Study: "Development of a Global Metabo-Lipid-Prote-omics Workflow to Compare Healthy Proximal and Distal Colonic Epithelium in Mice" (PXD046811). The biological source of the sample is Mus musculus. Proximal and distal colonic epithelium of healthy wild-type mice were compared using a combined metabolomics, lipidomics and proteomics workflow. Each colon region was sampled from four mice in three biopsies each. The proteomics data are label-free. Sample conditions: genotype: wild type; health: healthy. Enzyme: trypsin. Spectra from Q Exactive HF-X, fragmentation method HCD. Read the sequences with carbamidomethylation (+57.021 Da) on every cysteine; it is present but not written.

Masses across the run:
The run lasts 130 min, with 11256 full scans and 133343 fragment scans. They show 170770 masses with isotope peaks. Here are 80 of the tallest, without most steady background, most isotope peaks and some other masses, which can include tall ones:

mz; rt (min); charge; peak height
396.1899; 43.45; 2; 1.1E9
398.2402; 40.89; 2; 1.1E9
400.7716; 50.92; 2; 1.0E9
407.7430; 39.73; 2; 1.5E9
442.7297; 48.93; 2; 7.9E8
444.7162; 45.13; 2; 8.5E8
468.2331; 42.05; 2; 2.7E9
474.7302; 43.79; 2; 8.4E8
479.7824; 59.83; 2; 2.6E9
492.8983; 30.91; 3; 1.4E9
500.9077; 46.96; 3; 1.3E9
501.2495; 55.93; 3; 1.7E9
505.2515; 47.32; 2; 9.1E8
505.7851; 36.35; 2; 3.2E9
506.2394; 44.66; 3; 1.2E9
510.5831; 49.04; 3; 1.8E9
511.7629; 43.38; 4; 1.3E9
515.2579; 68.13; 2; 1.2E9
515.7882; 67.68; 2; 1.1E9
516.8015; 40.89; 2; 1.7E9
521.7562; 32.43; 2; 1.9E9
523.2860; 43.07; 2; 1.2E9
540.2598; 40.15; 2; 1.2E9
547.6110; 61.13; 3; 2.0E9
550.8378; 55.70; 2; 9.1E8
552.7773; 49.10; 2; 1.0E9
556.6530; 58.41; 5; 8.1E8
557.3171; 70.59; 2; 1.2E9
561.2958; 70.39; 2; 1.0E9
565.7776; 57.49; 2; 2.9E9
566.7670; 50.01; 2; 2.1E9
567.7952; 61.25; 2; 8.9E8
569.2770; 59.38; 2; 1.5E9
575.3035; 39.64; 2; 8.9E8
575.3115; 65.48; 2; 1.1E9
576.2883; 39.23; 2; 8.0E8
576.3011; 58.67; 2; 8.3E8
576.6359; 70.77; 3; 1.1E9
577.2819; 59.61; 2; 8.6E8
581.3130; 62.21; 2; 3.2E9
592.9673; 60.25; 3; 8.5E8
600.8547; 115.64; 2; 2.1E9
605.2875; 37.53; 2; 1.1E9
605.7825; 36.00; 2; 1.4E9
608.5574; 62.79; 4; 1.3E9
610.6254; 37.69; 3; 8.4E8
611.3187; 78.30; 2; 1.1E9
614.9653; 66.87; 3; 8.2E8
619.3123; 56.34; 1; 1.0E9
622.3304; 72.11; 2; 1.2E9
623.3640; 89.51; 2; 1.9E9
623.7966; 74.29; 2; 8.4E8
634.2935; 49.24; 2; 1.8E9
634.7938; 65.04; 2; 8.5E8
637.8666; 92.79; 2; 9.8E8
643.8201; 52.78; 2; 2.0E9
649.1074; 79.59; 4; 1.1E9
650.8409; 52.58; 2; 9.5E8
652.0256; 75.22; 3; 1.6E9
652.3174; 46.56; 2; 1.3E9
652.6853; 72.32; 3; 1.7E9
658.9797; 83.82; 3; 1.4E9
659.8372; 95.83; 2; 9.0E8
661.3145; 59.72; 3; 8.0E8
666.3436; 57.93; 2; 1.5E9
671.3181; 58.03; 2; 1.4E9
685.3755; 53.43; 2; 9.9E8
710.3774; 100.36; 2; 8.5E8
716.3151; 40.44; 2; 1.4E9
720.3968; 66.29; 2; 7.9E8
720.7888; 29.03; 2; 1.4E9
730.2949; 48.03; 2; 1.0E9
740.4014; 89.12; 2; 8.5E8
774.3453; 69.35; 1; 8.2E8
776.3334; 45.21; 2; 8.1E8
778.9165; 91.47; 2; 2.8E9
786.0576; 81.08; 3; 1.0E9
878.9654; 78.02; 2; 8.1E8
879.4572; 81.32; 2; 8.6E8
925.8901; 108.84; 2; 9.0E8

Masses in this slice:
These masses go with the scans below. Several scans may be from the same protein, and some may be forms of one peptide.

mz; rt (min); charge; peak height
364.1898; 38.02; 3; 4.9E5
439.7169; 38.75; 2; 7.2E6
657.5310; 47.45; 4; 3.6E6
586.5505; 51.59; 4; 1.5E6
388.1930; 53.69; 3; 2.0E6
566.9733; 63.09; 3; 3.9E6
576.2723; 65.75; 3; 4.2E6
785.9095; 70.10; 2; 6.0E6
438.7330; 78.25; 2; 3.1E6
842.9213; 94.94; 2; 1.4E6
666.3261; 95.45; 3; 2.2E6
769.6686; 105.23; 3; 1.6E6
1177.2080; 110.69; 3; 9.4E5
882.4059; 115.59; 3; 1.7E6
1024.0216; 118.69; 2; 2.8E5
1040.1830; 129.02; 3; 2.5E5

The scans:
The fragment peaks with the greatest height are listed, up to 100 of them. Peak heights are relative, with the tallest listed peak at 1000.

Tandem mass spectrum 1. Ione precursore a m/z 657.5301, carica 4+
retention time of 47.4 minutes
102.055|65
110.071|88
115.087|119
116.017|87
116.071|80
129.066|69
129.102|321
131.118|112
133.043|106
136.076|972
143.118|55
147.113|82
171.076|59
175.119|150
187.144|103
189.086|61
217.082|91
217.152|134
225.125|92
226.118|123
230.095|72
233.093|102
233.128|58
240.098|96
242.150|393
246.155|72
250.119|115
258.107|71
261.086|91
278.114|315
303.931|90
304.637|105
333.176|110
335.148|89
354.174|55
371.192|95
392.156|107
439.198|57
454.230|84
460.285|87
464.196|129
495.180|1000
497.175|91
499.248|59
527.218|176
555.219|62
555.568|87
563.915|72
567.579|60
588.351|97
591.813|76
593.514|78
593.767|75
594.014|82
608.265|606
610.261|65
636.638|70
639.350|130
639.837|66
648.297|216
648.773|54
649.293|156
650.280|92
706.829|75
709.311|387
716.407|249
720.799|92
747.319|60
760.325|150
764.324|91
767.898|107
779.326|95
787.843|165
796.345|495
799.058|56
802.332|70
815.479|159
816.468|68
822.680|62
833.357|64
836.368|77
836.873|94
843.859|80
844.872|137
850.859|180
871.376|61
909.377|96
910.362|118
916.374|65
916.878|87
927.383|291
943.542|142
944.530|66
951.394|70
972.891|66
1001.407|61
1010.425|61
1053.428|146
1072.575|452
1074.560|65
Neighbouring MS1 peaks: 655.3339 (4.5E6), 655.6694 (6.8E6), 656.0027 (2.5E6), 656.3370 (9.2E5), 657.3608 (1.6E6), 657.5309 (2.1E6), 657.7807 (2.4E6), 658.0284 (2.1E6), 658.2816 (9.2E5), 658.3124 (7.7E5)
Annotated peaks: 102.055 [imm(E)], 133.043 [imm(C(cam))], 136.076 [imm(Y)], 171.076 [int ST-H2O], 175.119 [y1], 189.086 [int ST], 250.119 [a2], 261.086 [b2-NH3], 278.114 [b2], 304.637 [y4²⁺], 335.148 [y2], 392.156 [b3], 464.196 [b7²⁺], 495.180 [y3], 527.218 [y8²⁺], 555.219 [b4], 567.579 [y14³⁺], 608.265 [y4], 648.297 [int PYSKGD], 709.311 [y5], 720.799 [y12²⁺], 779.326 [y6-NH3], 787.843 [b13²⁺], 796.345 [y6], 802.332 [y13²⁺], 836.368 [b14²⁺], 836.873 [b14²⁺ iso1], 850.859 [y14²⁺], 909.377 [b7-H2O], 910.362 [b7-NH3], 916.374 [b15²⁺], 916.878 [b15²⁺ iso1], 927.383 [b7], 951.394 [b16-NH3²⁺], 972.891 [y16²⁺], 1001.407 [b17-H2O²⁺], 1010.425 [b17²⁺], 1053.428 [y8]
Ranking:
#1 YNNYKEDPYSKGDPCSTICCR	almost certain
Source protein: Phospholipase B-like 1 (Plbd1, Q8VCI0)
Apparently also in the isolation window: IQEQVQQTLAR, 2+, precursor 657.36. Ions: 242.150 [b2], 246.155 [y2], 371.192 [b3], 460.285 [y4], 499.248 [b4], 716.407 [y6], 815.479 [y7], 1072.575 [y9]

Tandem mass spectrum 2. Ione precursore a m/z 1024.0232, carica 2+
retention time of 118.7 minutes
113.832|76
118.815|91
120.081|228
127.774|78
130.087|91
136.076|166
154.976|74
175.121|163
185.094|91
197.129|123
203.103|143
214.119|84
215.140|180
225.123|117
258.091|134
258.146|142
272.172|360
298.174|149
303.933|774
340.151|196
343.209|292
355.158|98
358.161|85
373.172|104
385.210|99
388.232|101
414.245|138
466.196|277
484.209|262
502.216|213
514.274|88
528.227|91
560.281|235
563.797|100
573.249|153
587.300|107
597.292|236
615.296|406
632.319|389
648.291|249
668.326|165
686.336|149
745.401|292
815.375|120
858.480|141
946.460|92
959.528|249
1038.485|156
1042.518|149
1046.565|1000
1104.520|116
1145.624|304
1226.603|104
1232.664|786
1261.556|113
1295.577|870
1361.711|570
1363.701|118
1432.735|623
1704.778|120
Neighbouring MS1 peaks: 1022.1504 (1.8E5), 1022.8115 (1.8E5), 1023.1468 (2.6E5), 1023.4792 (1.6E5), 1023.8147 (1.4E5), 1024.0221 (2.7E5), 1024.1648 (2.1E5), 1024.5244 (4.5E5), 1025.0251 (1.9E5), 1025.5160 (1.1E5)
Annotated peaks: 175.121 [y1], 215.140 [a2], 225.123 [b2-H2O], 258.146 [int SGL], 272.172 [y2], 340.151 [b3-H2O], 343.209 [y3], 358.161 [b3], 373.172 [int LDSG], 414.245 [y4], 484.209 [b5-H2O], 502.216 [b5], 587.300 [a6], 597.292 [b6-H2O], 615.296 [b6], 632.319 [y5], 668.326 [b7-H2O], 686.336 [b7], 745.401 [y6], 815.375 [b8], 858.480 [y7], 959.528 [y8], 1046.565 [y9], 1145.624 [y10], 1232.664 [y11], 1361.711 [y12], 1432.735 [y13]
Ranking:
#1 ELDSGLAESVSTLIW(diox)AAPR	highly likely
Source protein: IST1 homolog (Ist1, Q9CX00)

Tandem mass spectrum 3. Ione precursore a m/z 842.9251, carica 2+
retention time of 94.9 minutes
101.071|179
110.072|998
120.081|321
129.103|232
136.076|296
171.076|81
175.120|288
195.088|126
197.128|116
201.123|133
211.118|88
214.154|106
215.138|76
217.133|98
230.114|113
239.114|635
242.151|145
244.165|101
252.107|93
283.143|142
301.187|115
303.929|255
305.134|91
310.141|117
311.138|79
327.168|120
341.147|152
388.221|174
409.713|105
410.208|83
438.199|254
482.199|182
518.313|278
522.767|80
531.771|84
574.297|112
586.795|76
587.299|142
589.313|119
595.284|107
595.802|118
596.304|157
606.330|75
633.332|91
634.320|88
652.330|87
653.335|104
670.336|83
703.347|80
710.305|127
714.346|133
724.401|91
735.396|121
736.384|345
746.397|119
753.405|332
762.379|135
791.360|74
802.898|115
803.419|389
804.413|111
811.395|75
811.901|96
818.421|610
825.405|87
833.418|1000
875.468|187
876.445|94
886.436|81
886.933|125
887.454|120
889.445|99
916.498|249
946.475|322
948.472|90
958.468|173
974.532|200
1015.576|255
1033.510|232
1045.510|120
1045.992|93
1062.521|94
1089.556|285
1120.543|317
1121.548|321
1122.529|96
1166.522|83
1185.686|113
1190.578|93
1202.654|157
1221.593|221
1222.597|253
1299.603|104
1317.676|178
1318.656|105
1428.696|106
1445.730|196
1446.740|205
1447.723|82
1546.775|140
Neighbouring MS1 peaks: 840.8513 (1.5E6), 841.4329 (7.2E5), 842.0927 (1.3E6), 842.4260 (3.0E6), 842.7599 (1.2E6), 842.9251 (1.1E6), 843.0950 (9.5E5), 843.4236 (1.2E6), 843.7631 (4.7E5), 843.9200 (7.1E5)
Annotated peaks: 101.071 [imm(Q)], 110.072 [imm(H)], 175.120 [y1], 211.118 [a2], 239.114 [b2], 482.199 [b4], 518.313 [y4], 595.284 [b5], 633.332 [y5], 710.305 [b6], 762.379 [y6], 791.360 [b7-H2O], 833.418 [p-H2O²⁺], 875.468 [y7], 974.532 [y8], 1033.510 [b9-H2O], 1089.556 [y9], 1166.522 [b10], 1202.654 [y10], 1317.676 [y11], 1428.696 [y12-NH3], 1445.730 [y12], 1446.740 [y12 iso1], 1546.775 [y13]
Ranking:
#1 HTQDIDVIEDVMLR as its M+1 isotope	almost certain
Source protein: Endonuclease domain-containing 1 protein (Endod1, Q8C522)

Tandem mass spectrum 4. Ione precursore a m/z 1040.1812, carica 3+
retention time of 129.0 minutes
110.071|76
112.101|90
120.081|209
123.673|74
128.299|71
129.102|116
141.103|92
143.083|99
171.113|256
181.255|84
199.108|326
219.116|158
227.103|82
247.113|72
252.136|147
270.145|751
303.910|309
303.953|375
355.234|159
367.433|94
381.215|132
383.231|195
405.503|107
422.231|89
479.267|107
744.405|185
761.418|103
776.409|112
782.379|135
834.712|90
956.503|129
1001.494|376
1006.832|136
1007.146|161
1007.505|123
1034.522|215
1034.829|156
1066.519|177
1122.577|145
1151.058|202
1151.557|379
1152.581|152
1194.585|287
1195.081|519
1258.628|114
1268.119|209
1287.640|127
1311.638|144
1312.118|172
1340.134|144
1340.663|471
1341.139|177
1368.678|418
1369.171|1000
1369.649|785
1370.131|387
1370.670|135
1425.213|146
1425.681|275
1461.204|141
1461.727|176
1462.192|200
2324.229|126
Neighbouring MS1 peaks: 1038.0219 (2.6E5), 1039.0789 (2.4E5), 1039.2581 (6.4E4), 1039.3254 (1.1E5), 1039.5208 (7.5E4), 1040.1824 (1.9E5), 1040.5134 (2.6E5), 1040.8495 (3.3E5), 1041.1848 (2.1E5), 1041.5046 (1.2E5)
Annotated peaks: 120.081 [imm(F)], 171.113 [a2], 199.108 [b2], 252.136 [b3-H2O], 270.145 [b3], 355.234 [a4], 381.215 [y5²⁺], 383.231 [b4], 479.267 [b6-H2O], 744.405 [y5-NH3], 761.418 [y5], 1001.494 [y16²⁺], 1034.522 [p-NH3³⁺], 1122.577 [y18²⁺], 1151.058 [y19²⁺], 1151.557 [y19²⁺ iso1], 1194.585 [y20²⁺], 1195.081 [y20²⁺ iso1], 1268.119 [y21²⁺], 1311.638 [y22²⁺], 1340.134 [y23²⁺], 1368.678 [y24²⁺], 1369.171 [y24²⁺ iso1], 1370.670 [b26-H2O²⁺], 1425.213 [y25²⁺]
Ranking:
#1 TPALGGSFSGLEPMGLLWAMEPDRPFWR	highly likely
Source protein: Acyl-coenzyme A thioesterase 1 (Acot1, O55137) (or a close relative)

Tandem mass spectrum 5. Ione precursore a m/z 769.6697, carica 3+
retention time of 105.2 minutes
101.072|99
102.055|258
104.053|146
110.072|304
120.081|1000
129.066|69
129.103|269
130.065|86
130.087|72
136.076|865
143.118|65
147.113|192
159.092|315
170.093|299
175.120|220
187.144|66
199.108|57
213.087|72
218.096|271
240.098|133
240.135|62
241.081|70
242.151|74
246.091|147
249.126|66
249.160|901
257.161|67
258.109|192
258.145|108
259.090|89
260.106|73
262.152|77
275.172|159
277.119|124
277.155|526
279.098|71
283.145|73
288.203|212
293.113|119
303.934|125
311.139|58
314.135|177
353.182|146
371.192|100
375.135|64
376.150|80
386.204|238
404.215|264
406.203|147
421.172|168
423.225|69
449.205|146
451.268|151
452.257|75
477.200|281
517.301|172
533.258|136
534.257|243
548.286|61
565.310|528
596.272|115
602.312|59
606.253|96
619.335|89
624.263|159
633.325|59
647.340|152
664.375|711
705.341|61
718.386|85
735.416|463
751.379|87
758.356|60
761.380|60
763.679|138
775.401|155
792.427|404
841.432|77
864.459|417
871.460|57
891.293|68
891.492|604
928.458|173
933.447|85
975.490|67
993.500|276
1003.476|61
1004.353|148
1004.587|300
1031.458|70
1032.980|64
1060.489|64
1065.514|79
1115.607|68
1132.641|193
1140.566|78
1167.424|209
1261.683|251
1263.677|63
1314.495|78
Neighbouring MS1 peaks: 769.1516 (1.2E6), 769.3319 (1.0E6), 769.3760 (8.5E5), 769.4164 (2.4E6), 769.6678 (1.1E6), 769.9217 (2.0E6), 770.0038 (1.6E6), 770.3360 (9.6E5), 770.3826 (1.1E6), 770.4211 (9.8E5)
Annotated peaks: 102.055 [imm(E)], 104.053 [imm(M)], 110.072 [imm(H)], 120.081 [imm(F)], 136.076 [imm(Y)], 175.120 [y1], 218.096 [a2], 246.091 [b2], 288.203 [y2], 375.135 [b3], 451.268 [y3], 477.200 [int FEEA], 548.286 [y4-NH3], 565.310 [y4], 664.375 [y5], 718.386 [y6-NH3], 735.416 [y6], 864.459 [y7], 975.490 [y8-H2O], 993.500 [y8], 1031.458 [y16²⁺], 1140.566 [y9], 1167.424 [b9], 1314.495 [b10]
Ranking:
#1 NMETMHMEYFEEAVNYLR	almost certain
Source protein: Acyl-coenzyme A thioesterase 1 (Acot1, O55137)

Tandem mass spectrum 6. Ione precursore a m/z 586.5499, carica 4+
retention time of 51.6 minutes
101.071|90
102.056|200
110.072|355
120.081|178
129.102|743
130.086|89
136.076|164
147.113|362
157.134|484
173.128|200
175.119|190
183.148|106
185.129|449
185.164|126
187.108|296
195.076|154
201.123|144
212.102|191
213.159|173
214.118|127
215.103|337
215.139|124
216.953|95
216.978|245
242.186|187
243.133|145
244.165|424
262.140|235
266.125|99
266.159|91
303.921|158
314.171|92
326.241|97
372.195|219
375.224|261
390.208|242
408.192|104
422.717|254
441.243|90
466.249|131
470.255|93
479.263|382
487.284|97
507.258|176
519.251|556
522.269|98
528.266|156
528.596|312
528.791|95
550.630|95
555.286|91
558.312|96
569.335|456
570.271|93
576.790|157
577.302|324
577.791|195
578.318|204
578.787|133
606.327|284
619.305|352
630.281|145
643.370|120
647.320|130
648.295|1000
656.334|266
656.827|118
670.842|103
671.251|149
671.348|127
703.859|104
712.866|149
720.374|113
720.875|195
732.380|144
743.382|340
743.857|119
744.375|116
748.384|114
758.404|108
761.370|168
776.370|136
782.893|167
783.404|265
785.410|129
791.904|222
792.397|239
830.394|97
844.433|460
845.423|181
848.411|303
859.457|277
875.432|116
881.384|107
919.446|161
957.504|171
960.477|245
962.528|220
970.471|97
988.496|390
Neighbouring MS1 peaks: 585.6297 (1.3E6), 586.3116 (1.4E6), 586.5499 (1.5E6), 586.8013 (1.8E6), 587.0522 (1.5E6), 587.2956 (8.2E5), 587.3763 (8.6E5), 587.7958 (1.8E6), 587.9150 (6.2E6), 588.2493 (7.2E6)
Annotated peaks: 101.071 [imm(Q)], 102.056 [imm(E)], 110.072 [imm(H)], 175.119 [y1], 266.159 [b2], 372.195 [y3-H2O], 390.208 [y3], 519.251 [y4], 528.266 [b14³⁺], 555.286 [b9²⁺], 630.281 [y5-H2O], 647.320 [b11-H2O²⁺], 648.295 [y5], 656.334 [b11²⁺], 703.859 [b12-H2O²⁺], 712.866 [b12²⁺], 720.374 [b6-NH3], 743.382 [y6-H2O], 748.384 [b13²⁺], 761.370 [y6], 782.893 [b14-H2O²⁺], 783.404 [b14-NH3²⁺], 791.904 [b14²⁺], 830.394 [y7-H2O], 845.423 [y15-H2O²⁺], 848.411 [y7], 919.446 [y8]
Ranking:
#1 HKQELTEKDTTIASLEETNR	almost certain
Source protein: Rho-associated protein kinase 2 (Rock2, P70336)

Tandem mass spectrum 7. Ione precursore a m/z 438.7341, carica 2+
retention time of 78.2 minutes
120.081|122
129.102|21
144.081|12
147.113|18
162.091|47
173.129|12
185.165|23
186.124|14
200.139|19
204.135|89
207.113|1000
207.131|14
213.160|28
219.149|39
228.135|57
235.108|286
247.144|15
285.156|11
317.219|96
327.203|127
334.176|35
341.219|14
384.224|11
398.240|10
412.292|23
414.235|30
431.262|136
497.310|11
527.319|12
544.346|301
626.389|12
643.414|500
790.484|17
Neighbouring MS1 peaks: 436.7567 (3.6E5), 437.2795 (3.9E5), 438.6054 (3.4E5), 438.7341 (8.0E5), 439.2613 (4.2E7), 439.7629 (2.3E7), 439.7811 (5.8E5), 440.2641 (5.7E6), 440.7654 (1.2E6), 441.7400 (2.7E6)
Annotated peaks: 129.102 [y1-H2O], 147.113 [y1], 200.139 [b2], 414.235 [b4]
Ranking:
#1 KAVDAMNK	highly likely
Source protein: Glycogen [starch] synthase, liver (Gys2, Q8VCB3)
Apparently also in the isolation window: SFVLNLGK, 2+, precursor 439.26. Ions: 204.135 [y2], 235.108 [b2], 317.219 [y3], 334.176 [b3], 431.262 [y4], 544.346 [y5], 643.414 [y6], 790.484 [y7]

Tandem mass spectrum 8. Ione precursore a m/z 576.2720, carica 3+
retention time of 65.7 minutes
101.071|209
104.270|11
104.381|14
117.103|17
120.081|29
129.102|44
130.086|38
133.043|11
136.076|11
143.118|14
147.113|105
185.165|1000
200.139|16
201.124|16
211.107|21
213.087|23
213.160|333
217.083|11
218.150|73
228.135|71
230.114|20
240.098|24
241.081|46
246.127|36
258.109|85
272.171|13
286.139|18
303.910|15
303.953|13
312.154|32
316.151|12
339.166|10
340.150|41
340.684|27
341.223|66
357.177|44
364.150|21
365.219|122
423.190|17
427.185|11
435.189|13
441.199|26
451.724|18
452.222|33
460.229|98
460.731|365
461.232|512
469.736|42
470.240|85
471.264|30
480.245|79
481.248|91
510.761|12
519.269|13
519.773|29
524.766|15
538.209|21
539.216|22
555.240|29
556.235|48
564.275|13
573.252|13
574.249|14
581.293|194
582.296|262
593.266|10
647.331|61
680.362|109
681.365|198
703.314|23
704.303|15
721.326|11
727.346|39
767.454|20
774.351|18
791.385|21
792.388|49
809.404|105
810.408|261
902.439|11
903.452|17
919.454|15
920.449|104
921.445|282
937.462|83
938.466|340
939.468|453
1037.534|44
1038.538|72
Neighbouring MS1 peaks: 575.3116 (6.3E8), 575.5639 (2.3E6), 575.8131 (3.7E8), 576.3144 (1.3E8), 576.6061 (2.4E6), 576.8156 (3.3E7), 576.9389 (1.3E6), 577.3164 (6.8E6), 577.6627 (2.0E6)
Annotated peaks: 120.081 [imm(F)], 129.102 [y1-H2O], 130.086 [y1-NH3], 136.076 [imm(Y)], 147.113 [y1], 200.139 [y2-H2O], 201.124 [b2], 218.150 [y2], 365.219 [y3], 582.296 [y5-NH3]
Ranking:
#1 TVYPSNYSSEFSFAK	highly likely
Source protein: Vomeronasal 2, receptor 72 (Vmn2r72, D3Z4N8)
Apparently also in the isolation window: LVQEVTDFAK, 2+, precursor 575.31. Ions: 213.160 [b2], 480.245 [y4], 581.293 [y5], 680.362 [y6], 809.404 [y7], 937.462 [y8]

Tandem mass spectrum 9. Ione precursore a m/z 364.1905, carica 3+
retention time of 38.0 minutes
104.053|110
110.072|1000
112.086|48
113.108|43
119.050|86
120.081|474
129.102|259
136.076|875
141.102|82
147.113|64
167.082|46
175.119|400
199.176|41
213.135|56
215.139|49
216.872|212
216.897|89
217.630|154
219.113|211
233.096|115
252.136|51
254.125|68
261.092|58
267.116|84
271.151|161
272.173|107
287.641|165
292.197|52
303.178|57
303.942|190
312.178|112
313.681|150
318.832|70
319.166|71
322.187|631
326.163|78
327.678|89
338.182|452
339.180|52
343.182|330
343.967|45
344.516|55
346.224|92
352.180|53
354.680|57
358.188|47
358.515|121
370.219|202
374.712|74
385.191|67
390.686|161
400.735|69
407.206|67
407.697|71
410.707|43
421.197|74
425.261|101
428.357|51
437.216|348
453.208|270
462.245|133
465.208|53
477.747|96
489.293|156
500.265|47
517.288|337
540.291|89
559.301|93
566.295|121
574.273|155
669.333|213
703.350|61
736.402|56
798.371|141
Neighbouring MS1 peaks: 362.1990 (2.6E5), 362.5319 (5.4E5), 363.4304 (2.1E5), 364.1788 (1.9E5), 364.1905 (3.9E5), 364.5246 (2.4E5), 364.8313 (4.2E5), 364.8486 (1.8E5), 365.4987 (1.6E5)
Annotated peaks: 110.072 [imm(H)], 112.086 [imm(R-NH3)], 120.081 [imm(F)], 175.119 [y1], 219.113 [y3²⁺], 254.125 [b2-NH3], 271.151 [b2], 287.641 [y4²⁺], 319.166 [b5-NH3²⁺], 322.187 [y2], 327.678 [b5²⁺], 358.188 [p-H2O³⁺], 358.515 [p-NH3³⁺], 370.219 [b3], 385.191 [b6²⁺], 410.707 [y6²⁺], 437.216 [y3], 489.293 [a4], 500.265 [b4-NH3], 517.288 [b4], 574.273 [y4]
Ranking:
#1 NRVFHDFR	almost certain
Source protein: Probable ATP-dependent RNA helicase DDX6 (Ddx6, P54823)
Apparently also in the isolation window: YMEEDLHR, 3+, precursor 364.83. Ions: 312.178 [y2], 425.261 [y3], 540.291 [y4], 669.333 [y5], 798.371 [y6]

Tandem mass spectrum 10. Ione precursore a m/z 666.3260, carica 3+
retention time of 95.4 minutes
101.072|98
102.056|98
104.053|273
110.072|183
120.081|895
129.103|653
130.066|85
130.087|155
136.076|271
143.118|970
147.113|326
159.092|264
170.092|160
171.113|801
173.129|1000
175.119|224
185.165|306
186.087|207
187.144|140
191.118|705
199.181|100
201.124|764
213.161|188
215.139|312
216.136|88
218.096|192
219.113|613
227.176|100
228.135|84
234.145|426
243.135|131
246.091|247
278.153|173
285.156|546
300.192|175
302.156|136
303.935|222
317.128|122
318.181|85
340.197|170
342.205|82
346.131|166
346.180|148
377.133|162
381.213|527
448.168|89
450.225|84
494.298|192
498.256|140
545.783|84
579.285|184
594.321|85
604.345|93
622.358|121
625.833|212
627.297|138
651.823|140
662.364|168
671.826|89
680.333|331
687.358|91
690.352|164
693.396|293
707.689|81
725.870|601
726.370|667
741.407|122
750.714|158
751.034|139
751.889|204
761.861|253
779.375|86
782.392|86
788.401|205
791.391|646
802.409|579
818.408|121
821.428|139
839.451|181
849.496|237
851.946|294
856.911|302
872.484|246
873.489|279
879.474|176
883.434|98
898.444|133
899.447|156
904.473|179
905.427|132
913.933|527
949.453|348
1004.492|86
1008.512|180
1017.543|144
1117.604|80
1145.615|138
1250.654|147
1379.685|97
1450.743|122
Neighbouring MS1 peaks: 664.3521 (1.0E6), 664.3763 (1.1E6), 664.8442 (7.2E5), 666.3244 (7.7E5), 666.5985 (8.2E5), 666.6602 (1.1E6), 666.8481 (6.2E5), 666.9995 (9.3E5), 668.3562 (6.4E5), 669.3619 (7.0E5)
Annotated peaks: 101.072 [imm(Q)], 102.056 [imm(E)], 104.053 [imm(M)], 120.081 [imm(F)], 129.103 [y1-H2O], 130.087 [y1-NH3], 143.118 [a2], 147.113 [y1], 159.092 [imm(W)], 171.113 [b2], 216.136 [y2-H2O], 234.145 [y2], 285.156 [b3], 317.128 [int ANM], 377.133 [int NMM], 381.213 [y3], 448.168 [int ANMM], 494.298 [y4], 604.345 [y5-H2O], 622.358 [y5], 625.833 [y11²⁺], 690.352 [y12²⁺], 693.396 [y6], 725.870 [y13²⁺], 782.392 [y14-H2O²⁺], 791.391 [y14²⁺], 856.911 [y15²⁺], 879.474 [y7], 905.427 [y16-NH3²⁺], 913.933 [y16²⁺], 949.453 [y17²⁺], 1008.512 [y8], 1250.654 [y11], 1379.685 [y12], 1450.743 [y13]
Ranking:
#1 VANMMAEGGKEWAQIFSK	almost certain
Source protein: Phospholipase B-like 1 (Plbd1, Q8VCI0)
Apparently also in the isolation window: SLVIELDKELYGPDNHLVEWHR, 4+, precursor 666.35. Ions: 175.119 [y1], 201.124 [b2], 300.192 [b3], 498.256 [y3], 627.297 [y4], 726.370 [y5], 839.451 [y6]

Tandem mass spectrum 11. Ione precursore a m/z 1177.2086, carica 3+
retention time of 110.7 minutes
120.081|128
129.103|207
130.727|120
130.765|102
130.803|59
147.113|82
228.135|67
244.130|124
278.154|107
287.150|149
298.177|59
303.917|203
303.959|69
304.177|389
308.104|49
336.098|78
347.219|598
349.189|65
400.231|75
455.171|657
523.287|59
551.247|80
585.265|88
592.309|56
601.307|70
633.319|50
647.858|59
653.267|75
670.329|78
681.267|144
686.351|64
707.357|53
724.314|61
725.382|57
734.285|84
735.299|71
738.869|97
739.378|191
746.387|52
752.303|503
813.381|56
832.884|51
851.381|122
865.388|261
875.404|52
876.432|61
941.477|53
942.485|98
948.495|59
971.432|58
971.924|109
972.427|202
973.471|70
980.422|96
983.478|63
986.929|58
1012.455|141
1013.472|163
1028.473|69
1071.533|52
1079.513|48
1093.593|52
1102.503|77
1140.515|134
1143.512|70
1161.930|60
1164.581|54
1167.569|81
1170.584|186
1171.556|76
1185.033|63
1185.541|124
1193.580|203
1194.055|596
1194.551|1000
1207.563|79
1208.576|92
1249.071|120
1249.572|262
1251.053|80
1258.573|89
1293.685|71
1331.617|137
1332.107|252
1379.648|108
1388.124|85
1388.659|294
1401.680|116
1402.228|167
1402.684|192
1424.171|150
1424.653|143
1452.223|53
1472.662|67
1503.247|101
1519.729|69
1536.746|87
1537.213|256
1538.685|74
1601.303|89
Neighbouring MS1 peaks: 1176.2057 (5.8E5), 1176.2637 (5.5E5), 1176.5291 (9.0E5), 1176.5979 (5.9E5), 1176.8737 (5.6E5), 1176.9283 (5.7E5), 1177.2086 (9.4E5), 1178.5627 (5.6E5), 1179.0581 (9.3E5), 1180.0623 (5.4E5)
Annotated peaks: none
Ranking: unknown

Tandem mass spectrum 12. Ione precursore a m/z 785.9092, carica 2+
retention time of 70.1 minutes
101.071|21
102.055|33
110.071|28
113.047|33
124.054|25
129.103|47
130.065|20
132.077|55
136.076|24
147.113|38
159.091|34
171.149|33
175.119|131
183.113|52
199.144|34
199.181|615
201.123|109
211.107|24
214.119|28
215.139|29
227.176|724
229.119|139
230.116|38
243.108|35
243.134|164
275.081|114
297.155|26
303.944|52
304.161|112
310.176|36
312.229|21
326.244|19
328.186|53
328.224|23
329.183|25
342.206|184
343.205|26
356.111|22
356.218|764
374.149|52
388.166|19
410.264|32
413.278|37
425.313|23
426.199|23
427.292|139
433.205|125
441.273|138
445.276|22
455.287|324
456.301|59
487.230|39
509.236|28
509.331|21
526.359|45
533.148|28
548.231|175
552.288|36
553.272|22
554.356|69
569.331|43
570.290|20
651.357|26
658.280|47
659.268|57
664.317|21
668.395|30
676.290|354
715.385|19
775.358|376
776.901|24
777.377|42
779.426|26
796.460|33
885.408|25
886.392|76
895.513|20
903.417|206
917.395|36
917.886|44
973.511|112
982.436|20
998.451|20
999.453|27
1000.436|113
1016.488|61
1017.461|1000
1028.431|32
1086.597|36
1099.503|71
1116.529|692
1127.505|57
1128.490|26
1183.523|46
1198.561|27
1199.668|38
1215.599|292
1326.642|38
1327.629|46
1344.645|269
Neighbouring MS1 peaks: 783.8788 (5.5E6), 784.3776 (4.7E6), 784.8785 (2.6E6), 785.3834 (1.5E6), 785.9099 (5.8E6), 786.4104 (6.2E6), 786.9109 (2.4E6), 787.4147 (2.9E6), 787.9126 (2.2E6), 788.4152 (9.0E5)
Annotated peaks: 101.071 [imm(Q)], 102.055 [imm(E)], 171.149 [int VV-CO], 175.119 [y1], 199.144 [int VV], 199.181 [a2], 201.123 [int EV-CO], 211.107 [int EV-H2O], 214.119 [int VN], 215.139 [int LE-CO], 227.176 [b2], 229.119 [int EV], 243.108 [int NQ], 243.134 [int LE], 304.161 [y2], 310.176 [int EVV-H2O], 328.186 [int EVV], 328.224 [a3], 356.218 [b3], 427.292 [a4], 433.205 [y3], 441.273 [int LEVV], 455.287 [b4], 509.236 [y8²⁺], 526.359 [a5], 548.231 [y4], 554.356 [b5], 658.280 [y5-H2O], 659.268 [y5-NH3], 664.317 [y11-NH3²⁺], 668.395 [b6], 676.290 [y5], 775.358 [y6], 776.901 [p-H2O²⁺], 779.426 [b7-NH3], 796.460 [b7], 885.408 [y7-H2O], 886.392 [y7-NH3], 903.417 [y7], 999.453 [y8-H2O], 1000.436 [y8-NH3], 1017.461 [y8], 1099.503 [y9-NH3], 1116.529 [y9], 1198.561 [y10-NH3], 1215.599 [y10], 1326.642 [y11-H2O], 1344.645 [y11]
Ranking:
#1 ILEVVNQVQDEER	almost certain
Source protein: Endonuclease domain-containing 1 protein (Endod1, Q8C522)

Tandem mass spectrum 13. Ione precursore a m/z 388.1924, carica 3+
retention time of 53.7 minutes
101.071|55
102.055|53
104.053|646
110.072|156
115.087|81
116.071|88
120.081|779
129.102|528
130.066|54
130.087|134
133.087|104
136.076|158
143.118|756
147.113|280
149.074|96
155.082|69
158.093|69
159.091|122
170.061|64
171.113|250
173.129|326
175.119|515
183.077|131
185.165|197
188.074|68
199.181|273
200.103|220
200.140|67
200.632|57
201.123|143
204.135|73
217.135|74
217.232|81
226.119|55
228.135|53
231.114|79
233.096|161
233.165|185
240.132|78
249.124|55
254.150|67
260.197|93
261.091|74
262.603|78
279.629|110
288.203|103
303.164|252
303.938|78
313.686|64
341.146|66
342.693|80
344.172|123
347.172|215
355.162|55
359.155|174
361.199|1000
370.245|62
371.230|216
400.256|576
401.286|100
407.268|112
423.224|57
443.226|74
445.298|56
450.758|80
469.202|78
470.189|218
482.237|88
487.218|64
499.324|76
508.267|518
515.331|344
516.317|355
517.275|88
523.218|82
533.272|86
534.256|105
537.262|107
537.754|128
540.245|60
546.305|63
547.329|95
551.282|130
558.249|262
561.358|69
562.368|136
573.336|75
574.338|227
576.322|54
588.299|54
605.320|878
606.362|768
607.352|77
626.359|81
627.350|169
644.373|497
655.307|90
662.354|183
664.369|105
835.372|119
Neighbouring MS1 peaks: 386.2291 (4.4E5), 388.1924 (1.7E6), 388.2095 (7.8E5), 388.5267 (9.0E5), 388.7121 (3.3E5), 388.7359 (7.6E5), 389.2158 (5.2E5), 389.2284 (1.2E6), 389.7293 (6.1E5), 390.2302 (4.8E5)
Annotated peaks: 101.071 [imm(Q)], 120.081 [imm(F)], 158.093 [y1-NH3], 159.091 [imm(W)], 175.119 [y1], 183.077 [b2-NH3], 200.103 [b2], 279.629 [b5²⁺], 303.164 [y4²⁺], 344.172 [y2-NH3], 359.155 [int KDD], 361.199 [y2], 443.226 [b4], 482.237 [y7²⁺], 487.218 [int QKDD], 508.267 [y3], 537.262 [y8-H2O²⁺], 537.754 [y8-NH3²⁺], 540.245 [b5-H2O], 558.249 [b5], 588.299 [y4-NH3], 605.320 [y4], 655.307 [b6], 835.372 [y6]
Ranking:
#1 AQKDDPFWR	almost certain
Source protein: Phospholipase B-like 1 (Plbd1, Q8VCI0)

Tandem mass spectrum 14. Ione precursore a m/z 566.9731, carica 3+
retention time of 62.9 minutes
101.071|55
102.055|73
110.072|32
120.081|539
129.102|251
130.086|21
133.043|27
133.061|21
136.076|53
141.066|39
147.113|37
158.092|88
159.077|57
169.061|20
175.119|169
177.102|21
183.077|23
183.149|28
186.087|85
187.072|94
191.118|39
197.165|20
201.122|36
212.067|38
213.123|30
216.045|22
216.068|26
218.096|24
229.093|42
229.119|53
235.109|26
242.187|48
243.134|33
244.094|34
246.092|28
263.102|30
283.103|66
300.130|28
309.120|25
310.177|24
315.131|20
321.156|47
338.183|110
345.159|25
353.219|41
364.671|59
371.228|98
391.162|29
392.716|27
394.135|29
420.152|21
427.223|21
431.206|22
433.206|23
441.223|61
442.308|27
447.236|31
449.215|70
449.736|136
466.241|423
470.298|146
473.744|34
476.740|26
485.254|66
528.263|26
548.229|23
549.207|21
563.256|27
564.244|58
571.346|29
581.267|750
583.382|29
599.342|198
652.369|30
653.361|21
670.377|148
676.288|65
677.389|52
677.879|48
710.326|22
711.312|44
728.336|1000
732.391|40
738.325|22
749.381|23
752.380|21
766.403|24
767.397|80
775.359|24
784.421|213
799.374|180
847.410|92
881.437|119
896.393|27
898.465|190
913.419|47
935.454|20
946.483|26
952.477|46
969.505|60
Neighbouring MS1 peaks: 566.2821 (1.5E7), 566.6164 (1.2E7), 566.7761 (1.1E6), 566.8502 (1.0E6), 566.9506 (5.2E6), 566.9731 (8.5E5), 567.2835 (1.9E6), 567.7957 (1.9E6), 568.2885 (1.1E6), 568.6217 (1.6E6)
Relative to scan 12, the neutral mass is about 128.09 Da heavier. Shared peaks include scan 12's y1, y3, y4, y5 and y6. Moved by the same mass: scan 12's b4 to 583.382 (b5 here).
Annotated peaks: 101.071 [imm(Q)], 102.055 [imm(E)], 158.092 [y1-NH3], 175.119 [y1], 242.187 [b2], 433.206 [y3], 548.229 [y4], 583.382 [b5], 676.288 [y5], 775.359 [y6]
Ranking:
#1 KILEVVNQVQDEER	highly likely
Source protein: Endonuclease domain-containing 1 protein (Endod1, Q8C522)

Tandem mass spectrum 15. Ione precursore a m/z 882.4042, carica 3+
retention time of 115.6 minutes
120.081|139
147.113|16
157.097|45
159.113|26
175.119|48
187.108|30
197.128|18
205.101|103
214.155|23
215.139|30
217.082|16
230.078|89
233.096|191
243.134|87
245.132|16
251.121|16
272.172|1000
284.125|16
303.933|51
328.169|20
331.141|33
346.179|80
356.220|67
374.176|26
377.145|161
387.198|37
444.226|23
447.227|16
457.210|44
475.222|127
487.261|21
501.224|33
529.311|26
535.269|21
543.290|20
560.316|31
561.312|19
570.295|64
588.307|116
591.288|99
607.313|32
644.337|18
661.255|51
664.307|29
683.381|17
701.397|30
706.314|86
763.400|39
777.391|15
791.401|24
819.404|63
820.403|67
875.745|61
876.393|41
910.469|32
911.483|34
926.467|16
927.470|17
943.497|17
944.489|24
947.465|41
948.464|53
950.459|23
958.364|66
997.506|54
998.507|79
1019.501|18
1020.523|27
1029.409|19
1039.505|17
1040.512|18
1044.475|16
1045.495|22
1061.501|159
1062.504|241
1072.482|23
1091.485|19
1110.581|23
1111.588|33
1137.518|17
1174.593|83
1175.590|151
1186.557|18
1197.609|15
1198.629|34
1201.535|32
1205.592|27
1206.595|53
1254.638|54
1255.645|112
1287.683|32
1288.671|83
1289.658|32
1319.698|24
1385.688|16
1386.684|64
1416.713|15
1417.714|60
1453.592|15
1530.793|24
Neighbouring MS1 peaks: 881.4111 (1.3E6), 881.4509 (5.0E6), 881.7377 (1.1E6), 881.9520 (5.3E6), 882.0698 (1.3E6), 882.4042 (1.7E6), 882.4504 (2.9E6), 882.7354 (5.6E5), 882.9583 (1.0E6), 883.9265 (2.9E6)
Annotated peaks: none
Ranking: unassigned
Several fragments fit a peptide of similar m/z: TMLELINQLDGFDPR, 2+, precursor 881.45. Ions: 175.119 [y1], 233.096 [b2], 272.172 [y2], 346.179 [b3], 387.198 [y3], 475.222 [b4], 588.307 [b5], 591.288 [y5], 706.314 [y6], 819.404 [y7], 943.497 [b8], 1061.501 [y9], 1174.593 [y10], 1416.713 [y12]

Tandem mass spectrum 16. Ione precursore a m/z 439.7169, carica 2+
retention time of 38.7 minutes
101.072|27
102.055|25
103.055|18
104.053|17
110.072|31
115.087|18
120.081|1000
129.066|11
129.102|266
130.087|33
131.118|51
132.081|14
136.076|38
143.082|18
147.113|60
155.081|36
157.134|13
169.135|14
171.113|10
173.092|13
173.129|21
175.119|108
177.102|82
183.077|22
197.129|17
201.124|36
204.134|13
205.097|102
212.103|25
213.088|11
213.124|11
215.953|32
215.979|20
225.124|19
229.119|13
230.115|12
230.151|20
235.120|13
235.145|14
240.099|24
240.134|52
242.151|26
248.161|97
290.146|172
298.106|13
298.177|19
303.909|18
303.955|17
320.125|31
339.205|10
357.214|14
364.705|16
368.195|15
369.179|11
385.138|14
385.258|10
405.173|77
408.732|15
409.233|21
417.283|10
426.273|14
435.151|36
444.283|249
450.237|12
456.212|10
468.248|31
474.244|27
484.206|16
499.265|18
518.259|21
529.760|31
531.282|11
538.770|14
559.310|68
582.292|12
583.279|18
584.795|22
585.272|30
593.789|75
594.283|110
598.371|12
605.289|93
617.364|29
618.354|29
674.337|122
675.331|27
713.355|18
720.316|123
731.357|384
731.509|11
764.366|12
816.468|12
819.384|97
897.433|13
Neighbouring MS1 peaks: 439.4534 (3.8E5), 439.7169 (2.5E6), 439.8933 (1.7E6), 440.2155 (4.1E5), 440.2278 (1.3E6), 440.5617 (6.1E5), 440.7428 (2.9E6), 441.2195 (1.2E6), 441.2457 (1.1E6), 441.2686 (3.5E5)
Annotated peaks: 120.081 [imm(F)], 129.102 [y1-H2O], 130.087 [y1-NH3], 147.113 [y1], 169.135 [int PV-CO], 173.129 [int VT-CO], 177.102 [a2], 197.129 [int PV], 201.124 [int VT], 205.097 [b2], 213.088 [int DP], 230.151 [y2-H2O], 248.161 [y2], 298.177 [int PVT], 320.125 [b3], 385.138 [int GDDP], 426.273 [y4-H2O], 435.151 [b4], 444.283 [y4], 559.310 [y5], 674.337 [y6], 713.355 [y7-H2O], 731.357 [y7]
Ranking:
#1 FGDDPVTK	almost certain
Source protein: Acetyl-coenzyme A synthetase, cytoplasmic (Acss2, Q9QXG4)
Apparently also in the isolation window: IQEKVDSIDDR, 3+, precursor 439.89. Ions: 175.119 [y1], 242.151 [b2], 290.146 [y2], 405.173 [y3], 518.259 [y4], 605.289 [y5], 720.316 [y6], 819.384 [y7]

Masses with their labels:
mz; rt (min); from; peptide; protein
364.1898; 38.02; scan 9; NRVFHDFR; Ddx6
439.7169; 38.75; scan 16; FGDDPVTK; Acss2
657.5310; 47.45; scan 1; YNNYKEDPYSKGDPCSTICCR; Plbd1
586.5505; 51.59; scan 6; HKQELTEKDTTIASLEETNR; Rock2
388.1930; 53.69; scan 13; AQKDDPFWR; Plbd1
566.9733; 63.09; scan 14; KILEVVNQVQDEER; Endod1
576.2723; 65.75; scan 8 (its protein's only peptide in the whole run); TVYPSNYSSEFSFAK; Vmn2r72 (rests on one peptide)
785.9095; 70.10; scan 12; ILEVVNQVQDEER; Endod1
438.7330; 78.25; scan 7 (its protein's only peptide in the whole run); KAVDAMNK; Gys2 (rests on one peptide)
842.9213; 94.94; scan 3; HTQDIDVIEDVMLR as its M+1 isotope; Endod1
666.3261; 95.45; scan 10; VANMMAEGGKEWAQIFSK; Plbd1
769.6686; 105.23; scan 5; NMETMHMEYFEEAVNYLR; Acot1
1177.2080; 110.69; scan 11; no label; -
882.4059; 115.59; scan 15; no label; -
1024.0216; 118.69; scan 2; ELDSGLAESVSTLIW(diox)AAPR; Ist1
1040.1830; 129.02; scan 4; TPALGGSFSGLEPMGLLWAMEPDRPFWR; Acot1 (or a close relative)

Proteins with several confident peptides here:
- Scans 1, 10 and 13: 3 peptides of Phospholipase B-like 1 (Plbd1, Q8VCI0). These scans cover residues 153-161, 329-346 and 457-477 of its 550 residues.
- Scans 3, 12 and 14: 3 peptides of Endonuclease domain-containing 1 protein (Endod1, Q8C522). These scans cover residues 239-252 and 281-294 of its 501 residues.
- Scans 4 and 5: 2 peptides of Acyl-coenzyme A thioesterase 1 (Acot1, O55137). These scans cover residues 65-92 and 199-216 of its 419 residues. 1 of the peptides could also come from a close relative.